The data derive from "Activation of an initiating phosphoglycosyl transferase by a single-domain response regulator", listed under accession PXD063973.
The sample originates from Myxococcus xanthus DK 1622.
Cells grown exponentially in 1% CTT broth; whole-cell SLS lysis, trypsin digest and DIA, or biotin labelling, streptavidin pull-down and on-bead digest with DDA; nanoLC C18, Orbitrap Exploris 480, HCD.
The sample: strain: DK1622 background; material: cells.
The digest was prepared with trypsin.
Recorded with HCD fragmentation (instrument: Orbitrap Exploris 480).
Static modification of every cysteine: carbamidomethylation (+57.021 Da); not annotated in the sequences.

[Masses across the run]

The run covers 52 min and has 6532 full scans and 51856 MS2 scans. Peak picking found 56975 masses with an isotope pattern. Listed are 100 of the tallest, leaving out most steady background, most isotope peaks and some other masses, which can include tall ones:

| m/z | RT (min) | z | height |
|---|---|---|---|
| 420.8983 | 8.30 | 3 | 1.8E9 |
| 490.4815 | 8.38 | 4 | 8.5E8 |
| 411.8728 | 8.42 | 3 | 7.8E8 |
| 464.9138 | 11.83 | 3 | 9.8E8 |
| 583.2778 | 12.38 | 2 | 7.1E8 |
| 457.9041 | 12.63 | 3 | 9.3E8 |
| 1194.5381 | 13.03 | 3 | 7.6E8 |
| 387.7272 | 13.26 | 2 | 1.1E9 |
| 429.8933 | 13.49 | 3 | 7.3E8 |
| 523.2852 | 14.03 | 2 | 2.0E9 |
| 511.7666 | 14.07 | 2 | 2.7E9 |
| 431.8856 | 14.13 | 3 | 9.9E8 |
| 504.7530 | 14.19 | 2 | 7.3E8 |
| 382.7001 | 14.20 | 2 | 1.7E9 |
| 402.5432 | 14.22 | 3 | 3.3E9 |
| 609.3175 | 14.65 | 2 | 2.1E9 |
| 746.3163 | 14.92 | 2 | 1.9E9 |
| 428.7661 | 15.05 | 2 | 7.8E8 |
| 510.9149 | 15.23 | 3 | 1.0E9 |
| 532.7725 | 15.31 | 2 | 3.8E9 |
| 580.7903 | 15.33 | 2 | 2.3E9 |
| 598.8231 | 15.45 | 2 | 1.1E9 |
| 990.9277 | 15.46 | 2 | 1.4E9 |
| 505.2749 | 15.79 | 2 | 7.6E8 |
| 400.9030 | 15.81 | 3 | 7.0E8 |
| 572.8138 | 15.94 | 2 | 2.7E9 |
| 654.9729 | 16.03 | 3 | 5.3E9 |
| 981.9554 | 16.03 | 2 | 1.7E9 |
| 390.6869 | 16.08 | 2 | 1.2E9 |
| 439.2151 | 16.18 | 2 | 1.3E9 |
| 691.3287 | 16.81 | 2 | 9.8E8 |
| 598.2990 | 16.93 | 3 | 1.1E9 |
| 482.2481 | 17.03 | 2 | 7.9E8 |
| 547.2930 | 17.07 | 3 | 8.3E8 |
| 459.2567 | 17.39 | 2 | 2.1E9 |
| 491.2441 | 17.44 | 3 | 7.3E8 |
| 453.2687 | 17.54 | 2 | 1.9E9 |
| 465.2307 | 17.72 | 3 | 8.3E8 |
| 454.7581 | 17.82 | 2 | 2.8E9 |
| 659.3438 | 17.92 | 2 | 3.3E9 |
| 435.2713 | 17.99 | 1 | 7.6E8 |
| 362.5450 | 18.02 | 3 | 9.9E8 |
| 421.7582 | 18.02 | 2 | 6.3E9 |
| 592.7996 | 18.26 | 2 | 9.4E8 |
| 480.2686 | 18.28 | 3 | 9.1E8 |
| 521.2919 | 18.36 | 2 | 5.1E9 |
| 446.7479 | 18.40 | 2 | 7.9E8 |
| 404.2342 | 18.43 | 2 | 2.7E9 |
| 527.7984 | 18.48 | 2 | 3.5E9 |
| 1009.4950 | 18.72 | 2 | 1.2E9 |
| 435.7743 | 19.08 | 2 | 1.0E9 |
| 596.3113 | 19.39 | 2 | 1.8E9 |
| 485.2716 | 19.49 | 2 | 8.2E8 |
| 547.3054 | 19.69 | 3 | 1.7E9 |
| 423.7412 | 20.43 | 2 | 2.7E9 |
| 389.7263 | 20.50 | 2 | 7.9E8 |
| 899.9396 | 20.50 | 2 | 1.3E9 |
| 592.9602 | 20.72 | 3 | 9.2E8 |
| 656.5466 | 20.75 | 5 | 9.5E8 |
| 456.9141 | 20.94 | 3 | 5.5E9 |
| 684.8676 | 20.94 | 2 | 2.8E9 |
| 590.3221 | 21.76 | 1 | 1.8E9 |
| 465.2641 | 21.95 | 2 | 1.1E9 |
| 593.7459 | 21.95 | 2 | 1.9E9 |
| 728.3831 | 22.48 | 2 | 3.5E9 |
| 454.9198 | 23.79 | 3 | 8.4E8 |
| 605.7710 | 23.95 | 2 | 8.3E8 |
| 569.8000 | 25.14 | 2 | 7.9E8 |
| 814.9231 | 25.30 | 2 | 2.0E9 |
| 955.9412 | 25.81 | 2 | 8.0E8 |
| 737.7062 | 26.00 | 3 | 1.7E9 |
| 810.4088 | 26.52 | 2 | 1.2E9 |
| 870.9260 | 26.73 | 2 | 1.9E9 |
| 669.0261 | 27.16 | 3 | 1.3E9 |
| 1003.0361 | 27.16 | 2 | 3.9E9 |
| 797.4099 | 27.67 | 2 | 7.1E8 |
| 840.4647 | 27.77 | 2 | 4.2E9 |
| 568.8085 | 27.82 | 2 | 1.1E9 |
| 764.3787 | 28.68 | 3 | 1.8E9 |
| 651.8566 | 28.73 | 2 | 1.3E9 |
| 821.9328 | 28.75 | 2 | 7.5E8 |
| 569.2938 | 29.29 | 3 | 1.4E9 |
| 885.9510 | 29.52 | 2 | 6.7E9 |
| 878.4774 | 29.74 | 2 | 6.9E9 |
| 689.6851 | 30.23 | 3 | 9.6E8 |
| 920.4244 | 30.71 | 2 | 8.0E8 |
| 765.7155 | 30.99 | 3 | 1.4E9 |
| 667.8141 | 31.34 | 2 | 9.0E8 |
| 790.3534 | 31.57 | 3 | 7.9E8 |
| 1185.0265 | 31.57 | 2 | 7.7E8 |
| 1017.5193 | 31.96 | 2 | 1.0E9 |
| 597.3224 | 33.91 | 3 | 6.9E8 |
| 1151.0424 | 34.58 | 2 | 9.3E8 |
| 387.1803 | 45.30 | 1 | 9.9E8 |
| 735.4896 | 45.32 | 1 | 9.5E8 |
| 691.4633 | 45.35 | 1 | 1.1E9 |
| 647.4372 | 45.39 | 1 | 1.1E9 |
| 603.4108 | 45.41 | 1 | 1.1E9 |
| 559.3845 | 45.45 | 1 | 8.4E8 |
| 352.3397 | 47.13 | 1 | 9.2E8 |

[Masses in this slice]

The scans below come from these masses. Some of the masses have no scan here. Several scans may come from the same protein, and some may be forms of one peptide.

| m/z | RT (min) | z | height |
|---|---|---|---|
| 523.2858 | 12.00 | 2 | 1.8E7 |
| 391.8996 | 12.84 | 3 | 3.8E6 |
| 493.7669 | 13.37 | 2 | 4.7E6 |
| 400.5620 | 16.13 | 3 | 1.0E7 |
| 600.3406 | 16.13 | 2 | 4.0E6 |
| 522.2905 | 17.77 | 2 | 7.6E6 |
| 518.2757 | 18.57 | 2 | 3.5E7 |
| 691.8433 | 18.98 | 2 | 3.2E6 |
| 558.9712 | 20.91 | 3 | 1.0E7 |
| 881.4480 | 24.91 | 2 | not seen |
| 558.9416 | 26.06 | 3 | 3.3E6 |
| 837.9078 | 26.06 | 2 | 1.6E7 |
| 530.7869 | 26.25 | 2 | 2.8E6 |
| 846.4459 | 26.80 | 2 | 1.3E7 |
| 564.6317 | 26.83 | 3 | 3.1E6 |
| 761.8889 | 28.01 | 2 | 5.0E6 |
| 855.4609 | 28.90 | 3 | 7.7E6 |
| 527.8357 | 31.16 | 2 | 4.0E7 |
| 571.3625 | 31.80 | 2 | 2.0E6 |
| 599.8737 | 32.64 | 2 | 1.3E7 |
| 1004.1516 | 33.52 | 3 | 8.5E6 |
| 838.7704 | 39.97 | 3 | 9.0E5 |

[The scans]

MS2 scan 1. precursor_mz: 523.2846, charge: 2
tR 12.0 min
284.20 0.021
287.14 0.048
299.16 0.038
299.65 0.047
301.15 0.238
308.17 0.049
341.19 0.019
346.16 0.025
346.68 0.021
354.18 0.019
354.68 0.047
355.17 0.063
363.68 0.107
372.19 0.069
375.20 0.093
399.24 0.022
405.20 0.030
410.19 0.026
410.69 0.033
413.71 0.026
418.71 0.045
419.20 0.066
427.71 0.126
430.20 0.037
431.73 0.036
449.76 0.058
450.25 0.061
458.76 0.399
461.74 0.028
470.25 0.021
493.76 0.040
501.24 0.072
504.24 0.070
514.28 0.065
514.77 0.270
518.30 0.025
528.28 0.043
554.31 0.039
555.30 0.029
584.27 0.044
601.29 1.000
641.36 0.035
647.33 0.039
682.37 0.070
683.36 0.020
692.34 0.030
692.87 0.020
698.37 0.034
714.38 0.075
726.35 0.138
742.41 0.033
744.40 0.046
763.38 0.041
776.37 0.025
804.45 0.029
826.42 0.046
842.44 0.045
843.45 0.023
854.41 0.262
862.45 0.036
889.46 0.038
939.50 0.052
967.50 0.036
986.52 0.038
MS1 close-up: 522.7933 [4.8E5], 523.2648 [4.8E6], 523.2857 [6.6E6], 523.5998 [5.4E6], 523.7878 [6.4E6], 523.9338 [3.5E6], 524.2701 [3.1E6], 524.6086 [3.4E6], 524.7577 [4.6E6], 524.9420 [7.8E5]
Peptide matches: {"RLEELTRE": 0.99}
Marked peaks:
y3: 405.20
y4: 518.30
y5: 647.33
y6: 776.37
y7: 889.46
b3: 399.24
b4: 528.28
b5: 641.36
b6: 742.41
b7(2+): 449.76
y2-17: 287.14
prec-18(2+): 514.28
prec-17(2+): 514.77
Likely co-fragmented peptide: GDTRAPQQIPEAER, charge 3, m/z 523.27; its peaks: y3 375.20, b4 430.20, b5 501.24, y4 504.24, y5 601.29, y6 714.38, b7 726.35, y7 842.44, b8 854.41, b9 967.50

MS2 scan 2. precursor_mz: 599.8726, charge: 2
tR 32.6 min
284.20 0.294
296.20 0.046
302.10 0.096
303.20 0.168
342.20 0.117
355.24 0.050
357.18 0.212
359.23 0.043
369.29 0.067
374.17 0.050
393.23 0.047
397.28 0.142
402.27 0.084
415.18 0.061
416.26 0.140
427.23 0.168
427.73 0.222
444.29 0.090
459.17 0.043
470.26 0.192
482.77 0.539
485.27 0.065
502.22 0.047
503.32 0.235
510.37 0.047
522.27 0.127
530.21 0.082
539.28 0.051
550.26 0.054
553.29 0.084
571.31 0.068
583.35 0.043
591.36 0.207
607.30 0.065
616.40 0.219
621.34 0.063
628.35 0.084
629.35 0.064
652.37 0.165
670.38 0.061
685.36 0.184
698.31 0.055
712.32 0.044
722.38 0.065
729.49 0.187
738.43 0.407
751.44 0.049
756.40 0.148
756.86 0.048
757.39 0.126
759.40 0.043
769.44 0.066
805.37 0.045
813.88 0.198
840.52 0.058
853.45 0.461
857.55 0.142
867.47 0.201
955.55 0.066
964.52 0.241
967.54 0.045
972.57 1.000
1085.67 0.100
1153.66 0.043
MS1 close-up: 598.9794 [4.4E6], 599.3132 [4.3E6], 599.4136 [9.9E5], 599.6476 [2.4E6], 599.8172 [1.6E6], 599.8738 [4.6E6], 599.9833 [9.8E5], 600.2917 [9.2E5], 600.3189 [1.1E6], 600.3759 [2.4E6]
Peptide matches: {"LIDQLLTVVKG": 0.99}
Marked peaks:
y3: 303.20
y4: 402.27
y5: 503.32
y6: 616.40
y7: 729.49
y8: 857.55
y9: 972.57
y10: 1085.67
b3: 342.20
b4: 470.26
y8-17: 840.52
y9-17: 955.55
prec-17(2+): 591.36
QLL internal: 355.24
IDQ internal: 357.18
Likely co-fragmented peptide: DIDDAISVLPAGPDGALR, charge 3, m/z 598.98; its peaks: y4 416.26, b4 459.17, b5 530.21, y7 685.36, y8 756.40, y9 853.45

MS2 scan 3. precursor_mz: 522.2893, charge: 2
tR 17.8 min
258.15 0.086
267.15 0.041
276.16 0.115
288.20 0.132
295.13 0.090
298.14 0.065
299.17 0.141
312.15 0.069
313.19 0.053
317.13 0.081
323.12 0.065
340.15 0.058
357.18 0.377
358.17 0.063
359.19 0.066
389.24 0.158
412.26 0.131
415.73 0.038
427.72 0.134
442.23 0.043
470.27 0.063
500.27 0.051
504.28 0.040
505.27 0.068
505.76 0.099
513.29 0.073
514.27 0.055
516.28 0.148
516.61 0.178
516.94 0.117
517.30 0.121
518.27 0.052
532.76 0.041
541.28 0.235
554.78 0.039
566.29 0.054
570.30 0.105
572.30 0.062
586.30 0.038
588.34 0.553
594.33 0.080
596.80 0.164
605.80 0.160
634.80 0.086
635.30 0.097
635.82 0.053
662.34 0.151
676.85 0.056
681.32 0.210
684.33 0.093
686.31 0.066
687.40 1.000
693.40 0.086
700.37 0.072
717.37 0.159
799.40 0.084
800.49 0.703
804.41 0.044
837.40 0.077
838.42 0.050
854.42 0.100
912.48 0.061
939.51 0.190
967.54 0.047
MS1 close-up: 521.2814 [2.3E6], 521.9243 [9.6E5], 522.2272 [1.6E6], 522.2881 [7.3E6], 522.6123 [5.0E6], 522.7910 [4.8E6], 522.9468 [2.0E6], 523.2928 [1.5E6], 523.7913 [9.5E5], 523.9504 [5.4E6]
Peptide matches: {"NEIVAQIEK": 0.99}
Marked peaks:
y2: 276.16
y3: 389.24
y4: 517.30
y5: 588.34
y6: 687.40
y7: 800.49
b3: 357.18
y2-18: 258.15
y4-17: 500.27
b3-17: 340.15
prec-18(2+): 513.29
VAQ internal: 299.17
IVAQ internal: 412.26
AQIE internal: 442.23

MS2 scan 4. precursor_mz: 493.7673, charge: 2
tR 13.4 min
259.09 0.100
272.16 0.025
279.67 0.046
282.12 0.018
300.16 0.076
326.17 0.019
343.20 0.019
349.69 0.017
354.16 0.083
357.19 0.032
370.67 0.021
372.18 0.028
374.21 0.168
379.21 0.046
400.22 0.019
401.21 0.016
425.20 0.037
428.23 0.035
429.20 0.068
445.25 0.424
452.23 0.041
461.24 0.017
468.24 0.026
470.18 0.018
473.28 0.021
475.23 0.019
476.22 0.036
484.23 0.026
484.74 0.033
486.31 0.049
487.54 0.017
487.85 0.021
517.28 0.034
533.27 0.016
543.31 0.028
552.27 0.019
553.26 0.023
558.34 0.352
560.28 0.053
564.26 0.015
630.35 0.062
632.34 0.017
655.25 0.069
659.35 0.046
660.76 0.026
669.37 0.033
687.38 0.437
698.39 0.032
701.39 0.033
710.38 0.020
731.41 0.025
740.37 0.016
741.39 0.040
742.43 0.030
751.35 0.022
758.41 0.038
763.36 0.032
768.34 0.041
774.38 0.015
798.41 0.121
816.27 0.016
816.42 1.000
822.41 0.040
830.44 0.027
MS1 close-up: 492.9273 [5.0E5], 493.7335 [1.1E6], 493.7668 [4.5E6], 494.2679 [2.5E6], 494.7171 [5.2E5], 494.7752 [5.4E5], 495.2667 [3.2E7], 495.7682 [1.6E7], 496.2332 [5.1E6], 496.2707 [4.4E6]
Peptide matches: {"AVEELAQAR": 0.99}
Marked peaks:
y3: 374.21
y4: 445.25
y5: 558.34
y5(2+): 279.67
y6: 687.38
y7: 816.42
b3: 300.16
b4: 429.20
y3-17: 357.19
y4-17: 428.23
y6-18: 669.37
y7-18: 798.41
a3: 272.16
EE internal: 259.09
EEL-18 internal: 354.16
EEL internal: 372.18

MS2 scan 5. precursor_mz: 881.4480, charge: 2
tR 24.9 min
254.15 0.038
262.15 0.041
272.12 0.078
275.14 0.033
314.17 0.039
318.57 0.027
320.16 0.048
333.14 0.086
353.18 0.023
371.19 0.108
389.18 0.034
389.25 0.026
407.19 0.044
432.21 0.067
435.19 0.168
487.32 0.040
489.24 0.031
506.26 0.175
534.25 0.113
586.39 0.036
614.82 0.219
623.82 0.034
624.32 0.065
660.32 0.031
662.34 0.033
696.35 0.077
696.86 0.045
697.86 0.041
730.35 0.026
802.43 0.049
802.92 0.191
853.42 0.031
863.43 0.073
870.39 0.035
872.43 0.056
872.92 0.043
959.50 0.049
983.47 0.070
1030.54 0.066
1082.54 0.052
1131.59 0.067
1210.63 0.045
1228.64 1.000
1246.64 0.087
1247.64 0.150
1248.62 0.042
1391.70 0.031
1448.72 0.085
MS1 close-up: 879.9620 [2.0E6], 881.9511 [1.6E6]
Peptide matches: {"VDVGYPTADEEVQIVK": 0.99}
Marked peaks:
y4: 487.32
y5: 586.39
y8: 959.50
y9: 1030.54
y10: 1131.59
y11: 1228.64
y11(2+): 614.82
y12: 1391.70
y12(2+): 696.35
y13: 1448.72
b3: 314.17
b4: 371.19
b5: 534.25
y11-18: 1210.63
b4-18: 353.18
a5: 506.26
prec-18(2+): 872.43
DVG internal: 272.12
VGY internal: 320.16
DVGY internal: 435.19

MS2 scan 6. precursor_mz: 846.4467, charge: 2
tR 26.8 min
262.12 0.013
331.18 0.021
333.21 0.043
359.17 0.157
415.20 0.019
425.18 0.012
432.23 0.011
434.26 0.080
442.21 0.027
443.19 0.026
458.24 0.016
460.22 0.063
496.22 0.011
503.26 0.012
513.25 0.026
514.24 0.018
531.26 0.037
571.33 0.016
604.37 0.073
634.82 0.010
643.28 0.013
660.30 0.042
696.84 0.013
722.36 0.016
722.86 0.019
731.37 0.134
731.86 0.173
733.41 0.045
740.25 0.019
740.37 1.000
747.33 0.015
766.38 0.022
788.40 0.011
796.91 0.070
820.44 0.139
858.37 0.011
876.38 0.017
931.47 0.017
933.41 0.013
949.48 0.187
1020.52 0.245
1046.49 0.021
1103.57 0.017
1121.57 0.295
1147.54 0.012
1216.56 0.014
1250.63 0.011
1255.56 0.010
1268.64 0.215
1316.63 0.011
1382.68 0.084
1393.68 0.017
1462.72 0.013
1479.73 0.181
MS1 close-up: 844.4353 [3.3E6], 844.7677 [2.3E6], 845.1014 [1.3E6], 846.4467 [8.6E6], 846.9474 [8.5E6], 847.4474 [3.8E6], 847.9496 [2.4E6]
Peptide matches: {"VLPNFTAESEGITSVK": 0.99}
Marked peaks:
y3: 333.21
y4: 434.26
y6: 604.37
y7: 733.41
y8: 820.44
y9: 949.48
y10: 1020.52
y11: 1121.57
y12: 1268.64
y12(2+): 634.82
y13: 1382.68
y14: 1479.73
y14(2+): 740.37
y15(2+): 796.91
b5: 571.33
y9-18: 931.47
y11-18: 1103.57
y12-18: 1250.63
y14-17: 1462.72
y14-18(2+): 731.37
y14-17(2+): 731.86
y15-17(2+): 788.40
NF internal: 262.12
PNF internal: 359.17
PNFT internal: 460.22
PNFTA internal: 531.26
PNFTAE internal: 660.30

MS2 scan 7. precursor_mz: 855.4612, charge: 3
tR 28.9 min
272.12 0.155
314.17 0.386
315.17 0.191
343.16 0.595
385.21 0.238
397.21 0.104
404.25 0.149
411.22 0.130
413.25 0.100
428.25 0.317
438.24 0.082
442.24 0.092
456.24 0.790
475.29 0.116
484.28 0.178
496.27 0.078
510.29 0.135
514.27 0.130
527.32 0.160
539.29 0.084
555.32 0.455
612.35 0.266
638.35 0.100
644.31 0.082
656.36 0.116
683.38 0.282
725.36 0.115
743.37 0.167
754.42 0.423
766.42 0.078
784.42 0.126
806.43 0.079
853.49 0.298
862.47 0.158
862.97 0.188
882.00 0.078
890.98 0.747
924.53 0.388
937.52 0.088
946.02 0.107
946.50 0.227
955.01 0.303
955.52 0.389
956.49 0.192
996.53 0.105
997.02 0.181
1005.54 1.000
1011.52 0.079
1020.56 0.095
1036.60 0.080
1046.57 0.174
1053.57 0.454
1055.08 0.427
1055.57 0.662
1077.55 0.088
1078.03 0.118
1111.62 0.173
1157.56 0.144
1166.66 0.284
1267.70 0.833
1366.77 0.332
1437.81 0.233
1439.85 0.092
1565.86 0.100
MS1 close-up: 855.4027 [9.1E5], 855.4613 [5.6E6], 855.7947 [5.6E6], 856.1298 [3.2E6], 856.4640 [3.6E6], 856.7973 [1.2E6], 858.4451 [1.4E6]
Peptide matches: {"AAAELVTQGGTQAVTLEAVAAHAGVTK": 0.99}
Marked peaks:
y4: 404.25
y5: 475.29
y6: 612.35
y7: 683.38
y8: 754.42
y9: 853.49
y10: 924.53
y11: 1053.57
y12: 1166.66
y13: 1267.70
y14: 1366.77
y15: 1437.81
y16: 1565.86
y18(2+): 862.47
y19(2+): 890.98
y20(2+): 955.01
y21(2+): 1005.54
y22(2+): 1055.08
y23(2+): 1111.62
b4: 343.16
b5: 456.24
b6: 555.32
b7: 656.36
b8: 784.42
y20-18(2+): 946.02
y20-17(2+): 946.50
y21-18(2+): 996.53
y21-17(2+): 997.02
y22-17(2+): 1046.57
b5-18: 438.24
b7-18: 638.35
b8-18: 766.42
a4: 315.17
a5: 428.25
a6: 527.32
AAE internal: 272.12
AEL internal: 314.17
AAEL internal: 385.21
y18(2+) iso1: 862.97
y20(2+) iso1: 955.52
y22(2+) iso1: 1055.57

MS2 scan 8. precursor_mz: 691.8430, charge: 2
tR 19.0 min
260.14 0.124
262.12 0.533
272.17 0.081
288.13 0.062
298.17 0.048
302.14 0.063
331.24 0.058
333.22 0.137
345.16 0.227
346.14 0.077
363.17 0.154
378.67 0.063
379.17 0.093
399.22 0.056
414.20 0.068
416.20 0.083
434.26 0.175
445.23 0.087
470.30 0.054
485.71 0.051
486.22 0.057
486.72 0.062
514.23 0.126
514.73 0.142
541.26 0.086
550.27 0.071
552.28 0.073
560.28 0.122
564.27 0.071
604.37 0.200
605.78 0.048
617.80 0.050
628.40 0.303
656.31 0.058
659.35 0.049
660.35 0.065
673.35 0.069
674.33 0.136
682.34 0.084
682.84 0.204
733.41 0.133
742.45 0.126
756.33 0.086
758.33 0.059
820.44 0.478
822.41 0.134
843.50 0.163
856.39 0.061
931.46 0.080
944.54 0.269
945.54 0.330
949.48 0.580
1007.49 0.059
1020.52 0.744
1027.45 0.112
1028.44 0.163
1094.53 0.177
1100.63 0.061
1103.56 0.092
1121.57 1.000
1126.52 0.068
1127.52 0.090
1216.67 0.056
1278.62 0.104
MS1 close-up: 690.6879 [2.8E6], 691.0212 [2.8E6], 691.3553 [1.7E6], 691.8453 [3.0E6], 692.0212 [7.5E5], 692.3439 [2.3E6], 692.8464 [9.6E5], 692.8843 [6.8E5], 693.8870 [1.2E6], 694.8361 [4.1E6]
Against scan 6, the neutral mass is about 309.21 Da lighter. The peaks in common include scan 6's y3, y4, y6, y7, y8, y9, y10 and y11. Shifted by that mass: that scan's b5 to 262.12 (b2 here).
Peptide matches: {"NFTAESEGITSVK": 0.99}
Marked peaks:
y3: 333.22
y4: 434.26
y6: 604.37
y7: 733.41
y8: 820.44
y9: 949.48
y10: 1020.52
y11: 1121.57
b2: 262.12
b3: 363.17
y11-18: 1103.56
y11-18(2+): 552.28
b3-18: 345.16
b3-17: 346.14
b4-18: 416.20
prec-18(2+): 682.84

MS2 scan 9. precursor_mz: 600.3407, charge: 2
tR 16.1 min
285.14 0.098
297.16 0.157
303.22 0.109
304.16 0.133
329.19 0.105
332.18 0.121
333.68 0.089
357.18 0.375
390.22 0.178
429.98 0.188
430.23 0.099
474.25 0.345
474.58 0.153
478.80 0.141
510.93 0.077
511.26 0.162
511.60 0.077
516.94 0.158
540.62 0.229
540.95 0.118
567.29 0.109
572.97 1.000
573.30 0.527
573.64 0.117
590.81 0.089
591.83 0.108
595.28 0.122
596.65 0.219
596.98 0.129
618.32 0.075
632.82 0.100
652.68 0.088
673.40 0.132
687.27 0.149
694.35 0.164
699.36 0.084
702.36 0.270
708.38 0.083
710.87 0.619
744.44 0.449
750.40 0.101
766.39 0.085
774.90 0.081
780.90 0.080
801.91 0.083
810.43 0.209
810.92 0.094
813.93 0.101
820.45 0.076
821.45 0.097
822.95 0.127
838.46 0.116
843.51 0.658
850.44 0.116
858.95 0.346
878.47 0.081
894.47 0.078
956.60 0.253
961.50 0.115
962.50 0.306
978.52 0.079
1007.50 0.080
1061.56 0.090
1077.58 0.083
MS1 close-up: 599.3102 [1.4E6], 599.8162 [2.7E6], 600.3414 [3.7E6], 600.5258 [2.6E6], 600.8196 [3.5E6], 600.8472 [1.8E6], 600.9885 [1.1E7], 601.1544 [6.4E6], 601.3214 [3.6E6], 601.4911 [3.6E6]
Compared with scan 3, the neutral mass is about 156.10 Da heavier. The peaks in common include scan 3's b3. Moved by the same mass: that scan's y4 to 673.40 (y5 here), y5 to 744.44 (y6 here), y6 to 843.51 (y7 here), y7 to 956.60 (y8 here).
Peptide matches: {"NEIVAQIEKR": 0.99}
Marked peaks:
y2: 303.22
y5: 673.40
y6: 744.44
y7: 843.51
y8: 956.60
y8(2+): 478.80
b3: 357.18
prec-17(2+): 591.83

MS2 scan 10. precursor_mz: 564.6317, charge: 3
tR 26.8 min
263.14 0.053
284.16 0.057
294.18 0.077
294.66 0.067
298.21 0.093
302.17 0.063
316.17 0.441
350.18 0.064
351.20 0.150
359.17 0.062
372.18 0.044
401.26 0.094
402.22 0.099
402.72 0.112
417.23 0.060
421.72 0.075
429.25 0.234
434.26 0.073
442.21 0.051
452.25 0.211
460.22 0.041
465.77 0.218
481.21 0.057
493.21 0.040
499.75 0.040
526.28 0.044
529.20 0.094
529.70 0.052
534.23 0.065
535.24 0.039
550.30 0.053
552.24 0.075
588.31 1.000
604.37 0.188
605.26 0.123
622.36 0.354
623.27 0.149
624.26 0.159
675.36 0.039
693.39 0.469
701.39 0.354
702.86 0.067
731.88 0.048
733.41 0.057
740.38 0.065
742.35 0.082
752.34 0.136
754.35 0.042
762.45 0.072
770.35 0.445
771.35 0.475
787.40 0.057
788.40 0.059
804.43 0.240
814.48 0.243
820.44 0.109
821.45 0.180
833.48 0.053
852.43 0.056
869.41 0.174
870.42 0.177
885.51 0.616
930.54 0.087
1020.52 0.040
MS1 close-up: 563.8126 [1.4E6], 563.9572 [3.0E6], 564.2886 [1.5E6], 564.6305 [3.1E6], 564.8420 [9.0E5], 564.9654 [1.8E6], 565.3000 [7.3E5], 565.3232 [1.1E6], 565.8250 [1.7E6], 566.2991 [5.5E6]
Same neutral mass as scan 6, in a different charge state and at about the same time. The peaks in common include that scan's y4, y6, y7, y8, y10 and y14(2+).
Peptide matches: {"VLPNFTAESEGITSVK": 0.90}
Marked peaks:
y4: 434.26
y6: 604.37
y7: 733.41
y8: 820.44
y10: 1020.52
y14(2+): 740.38
y4-17: 417.23
y15-17(2+): 788.40
Likely co-fragmented peptide: EDVHAAFVQAGLTGFK, charge 3, m/z 563.96; its peaks: y2 294.18, y3 351.20, y4 452.25, b4 481.21, b5 552.24, y6 622.36, y7 693.39, b7 770.35, y8 821.45, b8 869.41

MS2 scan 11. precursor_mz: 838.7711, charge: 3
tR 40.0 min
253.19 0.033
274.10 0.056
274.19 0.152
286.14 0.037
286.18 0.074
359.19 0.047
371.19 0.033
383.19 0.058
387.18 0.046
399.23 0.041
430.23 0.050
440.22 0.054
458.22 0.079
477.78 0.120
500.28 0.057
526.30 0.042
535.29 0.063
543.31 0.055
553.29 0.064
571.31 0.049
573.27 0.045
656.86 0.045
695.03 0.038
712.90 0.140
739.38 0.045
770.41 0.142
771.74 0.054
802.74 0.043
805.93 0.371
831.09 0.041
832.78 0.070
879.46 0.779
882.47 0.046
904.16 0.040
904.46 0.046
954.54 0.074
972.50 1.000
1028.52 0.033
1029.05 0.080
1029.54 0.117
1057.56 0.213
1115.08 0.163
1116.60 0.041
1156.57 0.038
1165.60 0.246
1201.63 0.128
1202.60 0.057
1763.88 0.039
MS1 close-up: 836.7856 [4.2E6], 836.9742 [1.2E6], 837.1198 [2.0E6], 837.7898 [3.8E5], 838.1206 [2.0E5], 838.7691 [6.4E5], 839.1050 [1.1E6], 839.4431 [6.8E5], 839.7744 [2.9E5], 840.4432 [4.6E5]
Peptide matches: {"LATDGLWFADLLEDQGIRPEVR": 0.70, "LATDGLWFADLIEDQGIRPEVR": 0.30}
Marked peaks (top candidate):
y2: 274.19
y4: 500.28
y8: 954.54
y8(2+): 477.78
y9(2+): 535.29
y12(2+): 712.90
y13(2+): 770.41
y14(2+): 805.93
y15(2+): 879.46
y16(2+): 972.50
y17(2+): 1029.05
y18(2+): 1057.56
y19(2+): 1115.08
y20(2+): 1165.60
b3: 286.18
b5: 458.22
b6: 571.31
b8: 904.46
b4-18: 383.19
b5-18: 440.22
b6-18: 553.29
b7-18: 739.38
prec-18(3+): 832.78
TDG internal: 274.10
DGL internal: 286.14

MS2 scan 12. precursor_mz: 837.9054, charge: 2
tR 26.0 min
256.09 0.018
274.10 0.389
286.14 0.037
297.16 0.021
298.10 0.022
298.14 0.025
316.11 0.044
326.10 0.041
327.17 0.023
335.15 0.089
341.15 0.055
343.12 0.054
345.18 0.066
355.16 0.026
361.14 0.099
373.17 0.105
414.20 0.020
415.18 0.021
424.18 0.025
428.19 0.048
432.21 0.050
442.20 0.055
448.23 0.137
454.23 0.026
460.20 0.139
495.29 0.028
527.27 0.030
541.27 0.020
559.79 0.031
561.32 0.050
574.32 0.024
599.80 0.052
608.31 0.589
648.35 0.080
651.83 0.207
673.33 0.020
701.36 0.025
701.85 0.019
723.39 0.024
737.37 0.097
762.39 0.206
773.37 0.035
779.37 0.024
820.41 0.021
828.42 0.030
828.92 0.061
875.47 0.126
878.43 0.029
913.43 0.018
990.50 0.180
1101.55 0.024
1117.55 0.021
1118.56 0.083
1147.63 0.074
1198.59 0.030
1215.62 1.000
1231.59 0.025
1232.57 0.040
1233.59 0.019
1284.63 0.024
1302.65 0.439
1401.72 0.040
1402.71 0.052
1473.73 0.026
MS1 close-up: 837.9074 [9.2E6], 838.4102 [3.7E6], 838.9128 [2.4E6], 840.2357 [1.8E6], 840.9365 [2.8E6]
Peptide matches: {"SGEVSPQDINSIICR": 0.80, "SGEVSPQDINSLICR": 0.15}
Marked peaks (top candidate):
y2: 335.15
y3: 448.23
y4: 561.32
y5: 648.35
y6: 762.39
y7: 875.47
y8: 990.50
y9: 1118.56
y9(2+): 559.79
y10: 1215.62
y10(2+): 608.31
y11: 1302.65
y11(2+): 651.83
y12: 1401.72
y12(2+): 701.36
b3: 274.10
b4: 373.17
b5: 460.20
b9: 913.43
y9-17: 1101.55
y10-17: 1198.59
y10-17(2+): 599.80
y11-18: 1284.63
b3-18: 256.09
b4-18: 355.16
b5-18: 442.20
a4: 345.18
a5: 432.21
GEV internal: 286.14
PQD internal: 341.15
PQDI internal: 454.23

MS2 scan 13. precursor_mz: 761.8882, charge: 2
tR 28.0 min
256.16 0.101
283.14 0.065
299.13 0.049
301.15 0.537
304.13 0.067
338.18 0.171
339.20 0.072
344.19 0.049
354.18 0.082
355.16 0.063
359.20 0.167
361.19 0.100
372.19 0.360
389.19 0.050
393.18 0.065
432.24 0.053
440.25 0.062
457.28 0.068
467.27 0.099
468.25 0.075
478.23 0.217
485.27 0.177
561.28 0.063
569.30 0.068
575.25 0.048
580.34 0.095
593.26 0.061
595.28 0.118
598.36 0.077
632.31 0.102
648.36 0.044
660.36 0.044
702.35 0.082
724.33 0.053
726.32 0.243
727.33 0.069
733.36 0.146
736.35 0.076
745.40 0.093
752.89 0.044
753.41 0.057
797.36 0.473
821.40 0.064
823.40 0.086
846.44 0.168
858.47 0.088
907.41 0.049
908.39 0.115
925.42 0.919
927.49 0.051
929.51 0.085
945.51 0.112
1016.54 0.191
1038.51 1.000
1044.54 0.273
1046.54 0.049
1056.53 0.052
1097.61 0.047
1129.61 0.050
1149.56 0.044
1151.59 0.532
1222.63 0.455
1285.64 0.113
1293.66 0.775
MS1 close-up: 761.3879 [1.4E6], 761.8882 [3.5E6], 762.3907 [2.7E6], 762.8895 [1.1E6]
Peptide matches: {"TQAALLQAMQEYR": 0.99}
Marked peaks:
y2: 338.18
y4: 595.28
y5: 726.32
y6: 797.36
y7: 925.42
y8: 1038.51
y9: 1151.59
y10: 1222.63
y11: 1293.66
b3: 301.15
b4: 372.19
b5: 485.27
b6: 598.36
y7-18: 907.41
y7-17: 908.39
y12-18(2+): 702.35
b3-18: 283.14
b4-18: 354.18
b4-17: 355.16
b5-17: 468.25
b6-18: 580.34
a4: 344.19
a5: 457.28
AAL internal: 256.16
Likely co-fragmented peptide: GTYALAVLTASDPSR, charge 2, m/z 761.40; its peaks: y3 359.20, b4 393.18, y10 1016.54, y11 1129.61

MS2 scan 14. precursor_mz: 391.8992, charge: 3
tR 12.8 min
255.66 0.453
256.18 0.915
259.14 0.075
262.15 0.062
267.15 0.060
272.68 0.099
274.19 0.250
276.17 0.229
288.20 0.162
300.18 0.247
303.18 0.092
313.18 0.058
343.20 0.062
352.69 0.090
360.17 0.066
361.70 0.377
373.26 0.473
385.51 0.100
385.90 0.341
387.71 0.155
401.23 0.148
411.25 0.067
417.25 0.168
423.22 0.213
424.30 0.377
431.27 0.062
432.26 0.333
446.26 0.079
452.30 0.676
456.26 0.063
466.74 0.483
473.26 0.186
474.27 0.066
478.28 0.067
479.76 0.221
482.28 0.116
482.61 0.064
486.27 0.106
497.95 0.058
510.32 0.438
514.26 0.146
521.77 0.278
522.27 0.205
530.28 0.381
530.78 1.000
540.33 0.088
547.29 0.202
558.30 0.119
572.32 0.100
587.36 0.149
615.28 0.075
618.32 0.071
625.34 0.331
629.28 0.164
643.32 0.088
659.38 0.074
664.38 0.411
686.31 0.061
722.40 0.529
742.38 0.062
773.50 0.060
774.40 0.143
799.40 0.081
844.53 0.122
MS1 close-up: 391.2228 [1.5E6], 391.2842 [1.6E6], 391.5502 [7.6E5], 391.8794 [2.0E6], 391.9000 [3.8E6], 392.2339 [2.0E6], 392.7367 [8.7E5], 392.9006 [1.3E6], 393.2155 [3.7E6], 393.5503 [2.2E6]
Peptide matches: {"RVPVPDHVVR": 0.99}
Marked peaks:
y2: 274.19
y3: 373.26
y4: 510.32
y4(2+): 255.66
y5: 625.34
y5(2+): 313.18
y6: 722.40
y6(2+): 361.70
b2: 256.18
b4: 452.30
b6: 664.38
b7(2+): 401.23
y6-18(2+): 352.69
a4: 424.30
prec-18(3+): 385.90
Likely co-fragmented peptide: IDRELDGVTR, charge 3, m/z 391.88; its peaks: y2 276.17, y4 432.26, b4 514.26, y5 547.29, b6 742.38, b7 799.40

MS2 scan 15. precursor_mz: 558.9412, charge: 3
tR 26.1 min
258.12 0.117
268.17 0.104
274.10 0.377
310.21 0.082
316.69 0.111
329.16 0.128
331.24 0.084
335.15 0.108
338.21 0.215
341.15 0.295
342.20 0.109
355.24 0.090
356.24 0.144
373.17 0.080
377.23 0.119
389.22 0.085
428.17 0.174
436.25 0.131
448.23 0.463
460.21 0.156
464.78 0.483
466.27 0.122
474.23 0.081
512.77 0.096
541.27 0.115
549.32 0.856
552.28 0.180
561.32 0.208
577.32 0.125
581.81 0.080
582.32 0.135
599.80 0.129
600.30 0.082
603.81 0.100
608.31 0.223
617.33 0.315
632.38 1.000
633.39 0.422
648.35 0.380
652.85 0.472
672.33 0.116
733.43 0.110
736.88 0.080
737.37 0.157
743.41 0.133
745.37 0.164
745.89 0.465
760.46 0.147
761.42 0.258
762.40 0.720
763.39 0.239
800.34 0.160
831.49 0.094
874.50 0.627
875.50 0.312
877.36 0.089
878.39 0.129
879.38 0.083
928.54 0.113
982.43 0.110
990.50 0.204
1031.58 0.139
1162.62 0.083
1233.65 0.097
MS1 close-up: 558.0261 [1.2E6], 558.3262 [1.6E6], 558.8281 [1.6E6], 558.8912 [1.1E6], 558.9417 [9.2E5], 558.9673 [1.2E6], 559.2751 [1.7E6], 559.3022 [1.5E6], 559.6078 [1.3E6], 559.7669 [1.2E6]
Peptide matches: {"SGEVSPQDINSIICR": 0.80, "SGEVSPQDINSLICR": 0.15}
Marked peaks (top candidate):
y2: 335.15
y3: 448.23
y4: 561.32
y5: 648.35
y6: 762.40
y8: 990.50
y10(2+): 608.31
b3: 274.10
b4: 373.17
b5: 460.21
b8: 800.34
y6-17: 745.37
y10-17(2+): 599.80
PQD internal: 341.15

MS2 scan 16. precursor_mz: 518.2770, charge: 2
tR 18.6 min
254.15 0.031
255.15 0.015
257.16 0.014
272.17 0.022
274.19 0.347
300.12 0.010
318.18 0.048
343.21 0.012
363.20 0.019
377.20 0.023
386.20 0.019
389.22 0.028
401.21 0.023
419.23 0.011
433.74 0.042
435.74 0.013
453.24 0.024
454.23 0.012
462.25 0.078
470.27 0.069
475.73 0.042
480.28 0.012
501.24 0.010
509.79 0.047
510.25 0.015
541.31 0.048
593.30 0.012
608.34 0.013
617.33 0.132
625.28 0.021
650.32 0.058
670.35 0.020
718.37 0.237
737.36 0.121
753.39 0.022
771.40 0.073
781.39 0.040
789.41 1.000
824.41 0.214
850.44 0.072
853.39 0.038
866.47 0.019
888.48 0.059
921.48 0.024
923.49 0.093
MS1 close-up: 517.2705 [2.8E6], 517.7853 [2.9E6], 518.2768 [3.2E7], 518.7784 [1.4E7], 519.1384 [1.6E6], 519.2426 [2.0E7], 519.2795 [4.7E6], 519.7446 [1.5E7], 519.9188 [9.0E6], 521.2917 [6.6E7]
Peptide matches: {"FVATVEDVR": 0.99}
Marked peaks:
y2: 274.19
y3: 389.22
y5: 617.33
y6: 718.37
y7: 789.41
y8: 888.48
b3: 318.18
b4: 419.23
y2-17: 257.16
y7-18: 771.40
y7-18(2+): 386.20
y8-18(2+): 435.74
Likely co-fragmented peptide: SPDLDSFEK, charge 2, m/z 519.24; its peaks: b3 300.12, y4 510.25, y5 625.28, y7 853.39

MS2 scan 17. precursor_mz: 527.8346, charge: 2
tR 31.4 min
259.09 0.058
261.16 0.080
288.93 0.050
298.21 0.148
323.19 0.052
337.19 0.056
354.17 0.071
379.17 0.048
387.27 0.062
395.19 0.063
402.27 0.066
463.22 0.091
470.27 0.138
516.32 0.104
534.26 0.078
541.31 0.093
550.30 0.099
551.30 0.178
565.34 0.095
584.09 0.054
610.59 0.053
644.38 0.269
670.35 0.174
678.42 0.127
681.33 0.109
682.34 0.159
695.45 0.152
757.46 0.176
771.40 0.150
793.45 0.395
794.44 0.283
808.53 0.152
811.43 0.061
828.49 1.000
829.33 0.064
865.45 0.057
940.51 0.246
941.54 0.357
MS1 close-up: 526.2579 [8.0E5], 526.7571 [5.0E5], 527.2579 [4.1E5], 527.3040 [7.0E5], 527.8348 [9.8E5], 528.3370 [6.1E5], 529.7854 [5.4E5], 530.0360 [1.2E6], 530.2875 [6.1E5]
Peptide matches: {"ILALQELVR": 0.99}
Marked peaks:
y3: 387.27
y4: 516.32
y5: 644.38
y6: 757.46
y7: 828.49
b3: 298.21

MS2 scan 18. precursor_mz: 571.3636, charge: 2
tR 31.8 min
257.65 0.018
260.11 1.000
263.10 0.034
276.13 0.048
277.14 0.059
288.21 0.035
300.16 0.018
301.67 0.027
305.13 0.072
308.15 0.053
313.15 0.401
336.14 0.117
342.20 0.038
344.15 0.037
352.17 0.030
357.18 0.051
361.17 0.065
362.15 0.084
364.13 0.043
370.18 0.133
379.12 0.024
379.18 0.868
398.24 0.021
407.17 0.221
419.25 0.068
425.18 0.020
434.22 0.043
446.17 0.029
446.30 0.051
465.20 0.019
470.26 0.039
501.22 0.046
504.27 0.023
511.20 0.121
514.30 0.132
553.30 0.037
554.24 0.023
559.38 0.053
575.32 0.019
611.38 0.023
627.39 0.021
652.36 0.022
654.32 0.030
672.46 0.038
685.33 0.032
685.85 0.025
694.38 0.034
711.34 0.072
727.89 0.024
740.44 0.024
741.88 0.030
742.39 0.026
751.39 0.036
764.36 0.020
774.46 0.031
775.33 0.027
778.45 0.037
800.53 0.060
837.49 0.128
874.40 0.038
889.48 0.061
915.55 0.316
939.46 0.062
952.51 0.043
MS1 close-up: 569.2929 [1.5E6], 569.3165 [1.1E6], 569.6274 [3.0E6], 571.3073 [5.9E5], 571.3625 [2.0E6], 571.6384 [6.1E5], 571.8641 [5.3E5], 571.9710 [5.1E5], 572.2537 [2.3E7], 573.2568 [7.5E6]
Against scan 2, the neutral mass is about 57.02 Da lighter. The peaks in common include that scan's b3 and b4. Shifted by that mass: scan 2's y5 to 446.30 (y4 here), y6 to 559.38 (y5 here), y7 to 672.46 (y6 here), y8 to 800.53 (y7 here), y9 to 915.55 (y8 here).
Peptide matches: {"LIDQLLTVVK": 0.90}
Marked peaks:
y4: 446.30
y5: 559.38
y6: 672.46
y7: 800.53
y8: 915.55
b3: 342.20
b4: 470.26

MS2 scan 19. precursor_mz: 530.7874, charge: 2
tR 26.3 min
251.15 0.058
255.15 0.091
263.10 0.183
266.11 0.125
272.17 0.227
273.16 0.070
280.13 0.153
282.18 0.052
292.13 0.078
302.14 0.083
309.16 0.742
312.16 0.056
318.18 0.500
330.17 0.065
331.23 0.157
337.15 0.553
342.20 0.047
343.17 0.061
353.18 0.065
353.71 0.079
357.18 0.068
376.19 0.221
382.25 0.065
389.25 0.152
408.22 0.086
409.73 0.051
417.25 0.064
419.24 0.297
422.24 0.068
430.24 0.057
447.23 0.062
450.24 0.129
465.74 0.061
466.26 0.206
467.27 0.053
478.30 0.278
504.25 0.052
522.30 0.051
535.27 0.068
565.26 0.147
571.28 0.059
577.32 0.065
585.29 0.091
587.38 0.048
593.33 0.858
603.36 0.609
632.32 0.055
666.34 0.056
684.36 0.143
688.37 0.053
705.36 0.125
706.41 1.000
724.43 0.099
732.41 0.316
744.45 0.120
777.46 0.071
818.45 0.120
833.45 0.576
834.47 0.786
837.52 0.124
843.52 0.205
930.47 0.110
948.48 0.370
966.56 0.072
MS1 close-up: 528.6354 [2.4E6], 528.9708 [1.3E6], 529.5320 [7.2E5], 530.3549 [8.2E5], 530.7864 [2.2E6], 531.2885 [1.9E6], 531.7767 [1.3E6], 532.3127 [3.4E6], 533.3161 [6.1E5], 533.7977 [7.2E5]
Peptide matches: {"EPGALDFIAK": 0.99}
Marked peaks:
y3: 331.23
y4: 478.30
y5: 593.33
y6: 706.41
y6(2+): 353.71
y7: 777.46
y8: 834.47
y9(2+): 466.26
b3-18: 266.11
b4-18: 337.15
b5-18: 450.24
b6-18: 565.26
GALD internal: 357.18
LDF internal: 376.19
ALDF internal: 447.23

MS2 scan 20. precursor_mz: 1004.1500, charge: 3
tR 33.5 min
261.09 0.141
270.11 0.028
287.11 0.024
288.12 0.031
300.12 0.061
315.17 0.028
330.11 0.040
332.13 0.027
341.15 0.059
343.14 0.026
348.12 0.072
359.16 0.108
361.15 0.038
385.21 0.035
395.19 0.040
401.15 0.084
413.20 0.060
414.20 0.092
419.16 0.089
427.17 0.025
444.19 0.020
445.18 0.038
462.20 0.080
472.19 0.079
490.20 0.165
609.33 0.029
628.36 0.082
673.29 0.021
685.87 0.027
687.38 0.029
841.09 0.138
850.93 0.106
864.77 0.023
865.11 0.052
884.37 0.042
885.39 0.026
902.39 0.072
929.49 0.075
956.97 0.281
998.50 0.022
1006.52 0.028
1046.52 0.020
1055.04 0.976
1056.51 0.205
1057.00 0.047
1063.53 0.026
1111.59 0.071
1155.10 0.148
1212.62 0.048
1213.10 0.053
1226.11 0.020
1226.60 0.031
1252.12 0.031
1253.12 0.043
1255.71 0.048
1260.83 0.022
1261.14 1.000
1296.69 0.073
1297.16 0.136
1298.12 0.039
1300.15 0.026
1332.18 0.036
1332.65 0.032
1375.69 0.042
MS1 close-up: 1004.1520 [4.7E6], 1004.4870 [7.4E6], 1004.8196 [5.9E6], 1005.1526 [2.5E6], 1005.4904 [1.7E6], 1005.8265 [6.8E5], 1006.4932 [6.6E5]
Peptide matches: {"MESAAPDSLPVPDASGDDLRAVEELAQAR": 0.99}
Marked peaks:
y6: 687.38
y11: 1255.71
y11(2+): 628.36
y12(2+): 685.87
y16(2+): 850.93
y18(2+): 956.97
y19(2+): 1006.52
y20(2+): 1055.04
y21(2+): 1111.59
y22(2+): 1155.10
y23(2+): 1212.62
y24(2+): 1261.14
y26(2+): 1332.18
y27(2+): 1375.69
b2: 261.09
b3: 348.12
b4: 419.16
b5: 490.20
b9: 902.39
y20-17(2+): 1046.52
y24-18(2+): 1252.12
b3-18: 330.11
b4-18: 401.15
b5-18: 472.19
b9-18: 884.37
a5: 462.20
ESA-18 internal: 270.11
ESA internal: 288.12
PDS internal: 300.12
ESAA internal: 359.16
PDSL internal: 413.20
PDSLPV internal: 609.33

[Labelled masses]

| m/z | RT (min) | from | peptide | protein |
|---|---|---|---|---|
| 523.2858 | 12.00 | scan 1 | RLEELTRE | Transcriptional regulator, TetR family (Q1DG50) |
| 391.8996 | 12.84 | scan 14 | RVPVPDHVVR | ATPase, AAA family (Q1CXZ5) |
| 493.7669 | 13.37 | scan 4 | AVEELAQAR | ATPase, AAA family (Q1CXZ5) |
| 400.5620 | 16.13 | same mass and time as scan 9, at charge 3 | NEIVAQIEKR | ATPase, AAA family (Q1CXZ5) |
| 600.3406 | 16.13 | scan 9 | NEIVAQIEKR | ATPase, AAA family (Q1CXZ5) |
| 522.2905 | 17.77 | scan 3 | NEIVAQIEK | ATPase, AAA family (Q1CXZ5) |
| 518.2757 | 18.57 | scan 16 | FVATVEDVR | ATPase, AAA family (Q1CXZ5) |
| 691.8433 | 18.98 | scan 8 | NFTAESEGITSVK | ATPase, AAA family (Q1CXZ5) |
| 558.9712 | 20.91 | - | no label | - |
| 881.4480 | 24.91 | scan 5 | VDVGYPTADEEVQIVK | ATPase, AAA family (Q1CXZ5) |
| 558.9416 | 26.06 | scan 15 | SGEVSPQDINSIICR (I or L uncertain) | Transcriptional regulator, TetR family (Q1DG50) |
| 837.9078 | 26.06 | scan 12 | SGEVSPQDINSIICR (I or L uncertain) | Transcriptional regulator, TetR family (Q1DG50) |
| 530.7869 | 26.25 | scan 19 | EPGALDFIAK | ATPase, AAA family (Q1CXZ5) |
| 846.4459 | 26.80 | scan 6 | VLPNFTAESEGITSVK | ATPase, AAA family (Q1CXZ5) |
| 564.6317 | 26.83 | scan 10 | VLPNFTAESEGITSVK | ATPase, AAA family (Q1CXZ5) |
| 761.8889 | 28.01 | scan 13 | TQAALLQAMQEYR | ATPase, AAA family (Q1CXZ5) |
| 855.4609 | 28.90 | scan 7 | AAAELVTQGGTQAVTLEAVAAHAGVTK | Transcriptional regulator, TetR family (Q1DG50) |
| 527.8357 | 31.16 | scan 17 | ILALQELVR | ATPase, AAA family (Q1CXZ5) |
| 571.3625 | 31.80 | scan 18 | LIDQLLTVVK | ATPase, AAA family (Q1CXZ5) |
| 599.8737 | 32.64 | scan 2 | LIDQLLTVVKG | ATPase, AAA family (Q1CXZ5) |
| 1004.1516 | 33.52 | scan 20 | MESAAPDSLPVPDASGDDLRAVEELAQAR | ATPase, AAA family (Q1CXZ5) |
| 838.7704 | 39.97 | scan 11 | LATDGLWFADLLEDQGIRPEVR (I or L uncertain) | Transcriptional regulator, TetR family (Q1DG50) |

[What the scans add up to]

- Scans 1, 7, 11, 12 and 15: 4 peptides of Transcriptional regulator, TetR family (MXAN_0090, Q1DG50). These scans cover residues 25-51, 144-180 and 186-193 of its 193 residues.
- Scans 2, 3, 4, 5, 6, 8, 9, 10, 13, 14, 16, 17, 18, 19 and 20: 14 peptides of ATPase, AAA family (MXAN_6610, Q1CXZ5). These scans cover residues 1-39, 140-152, 195-210, 229-247, 260-269, 297-305 and 316-342 of its 342 residues.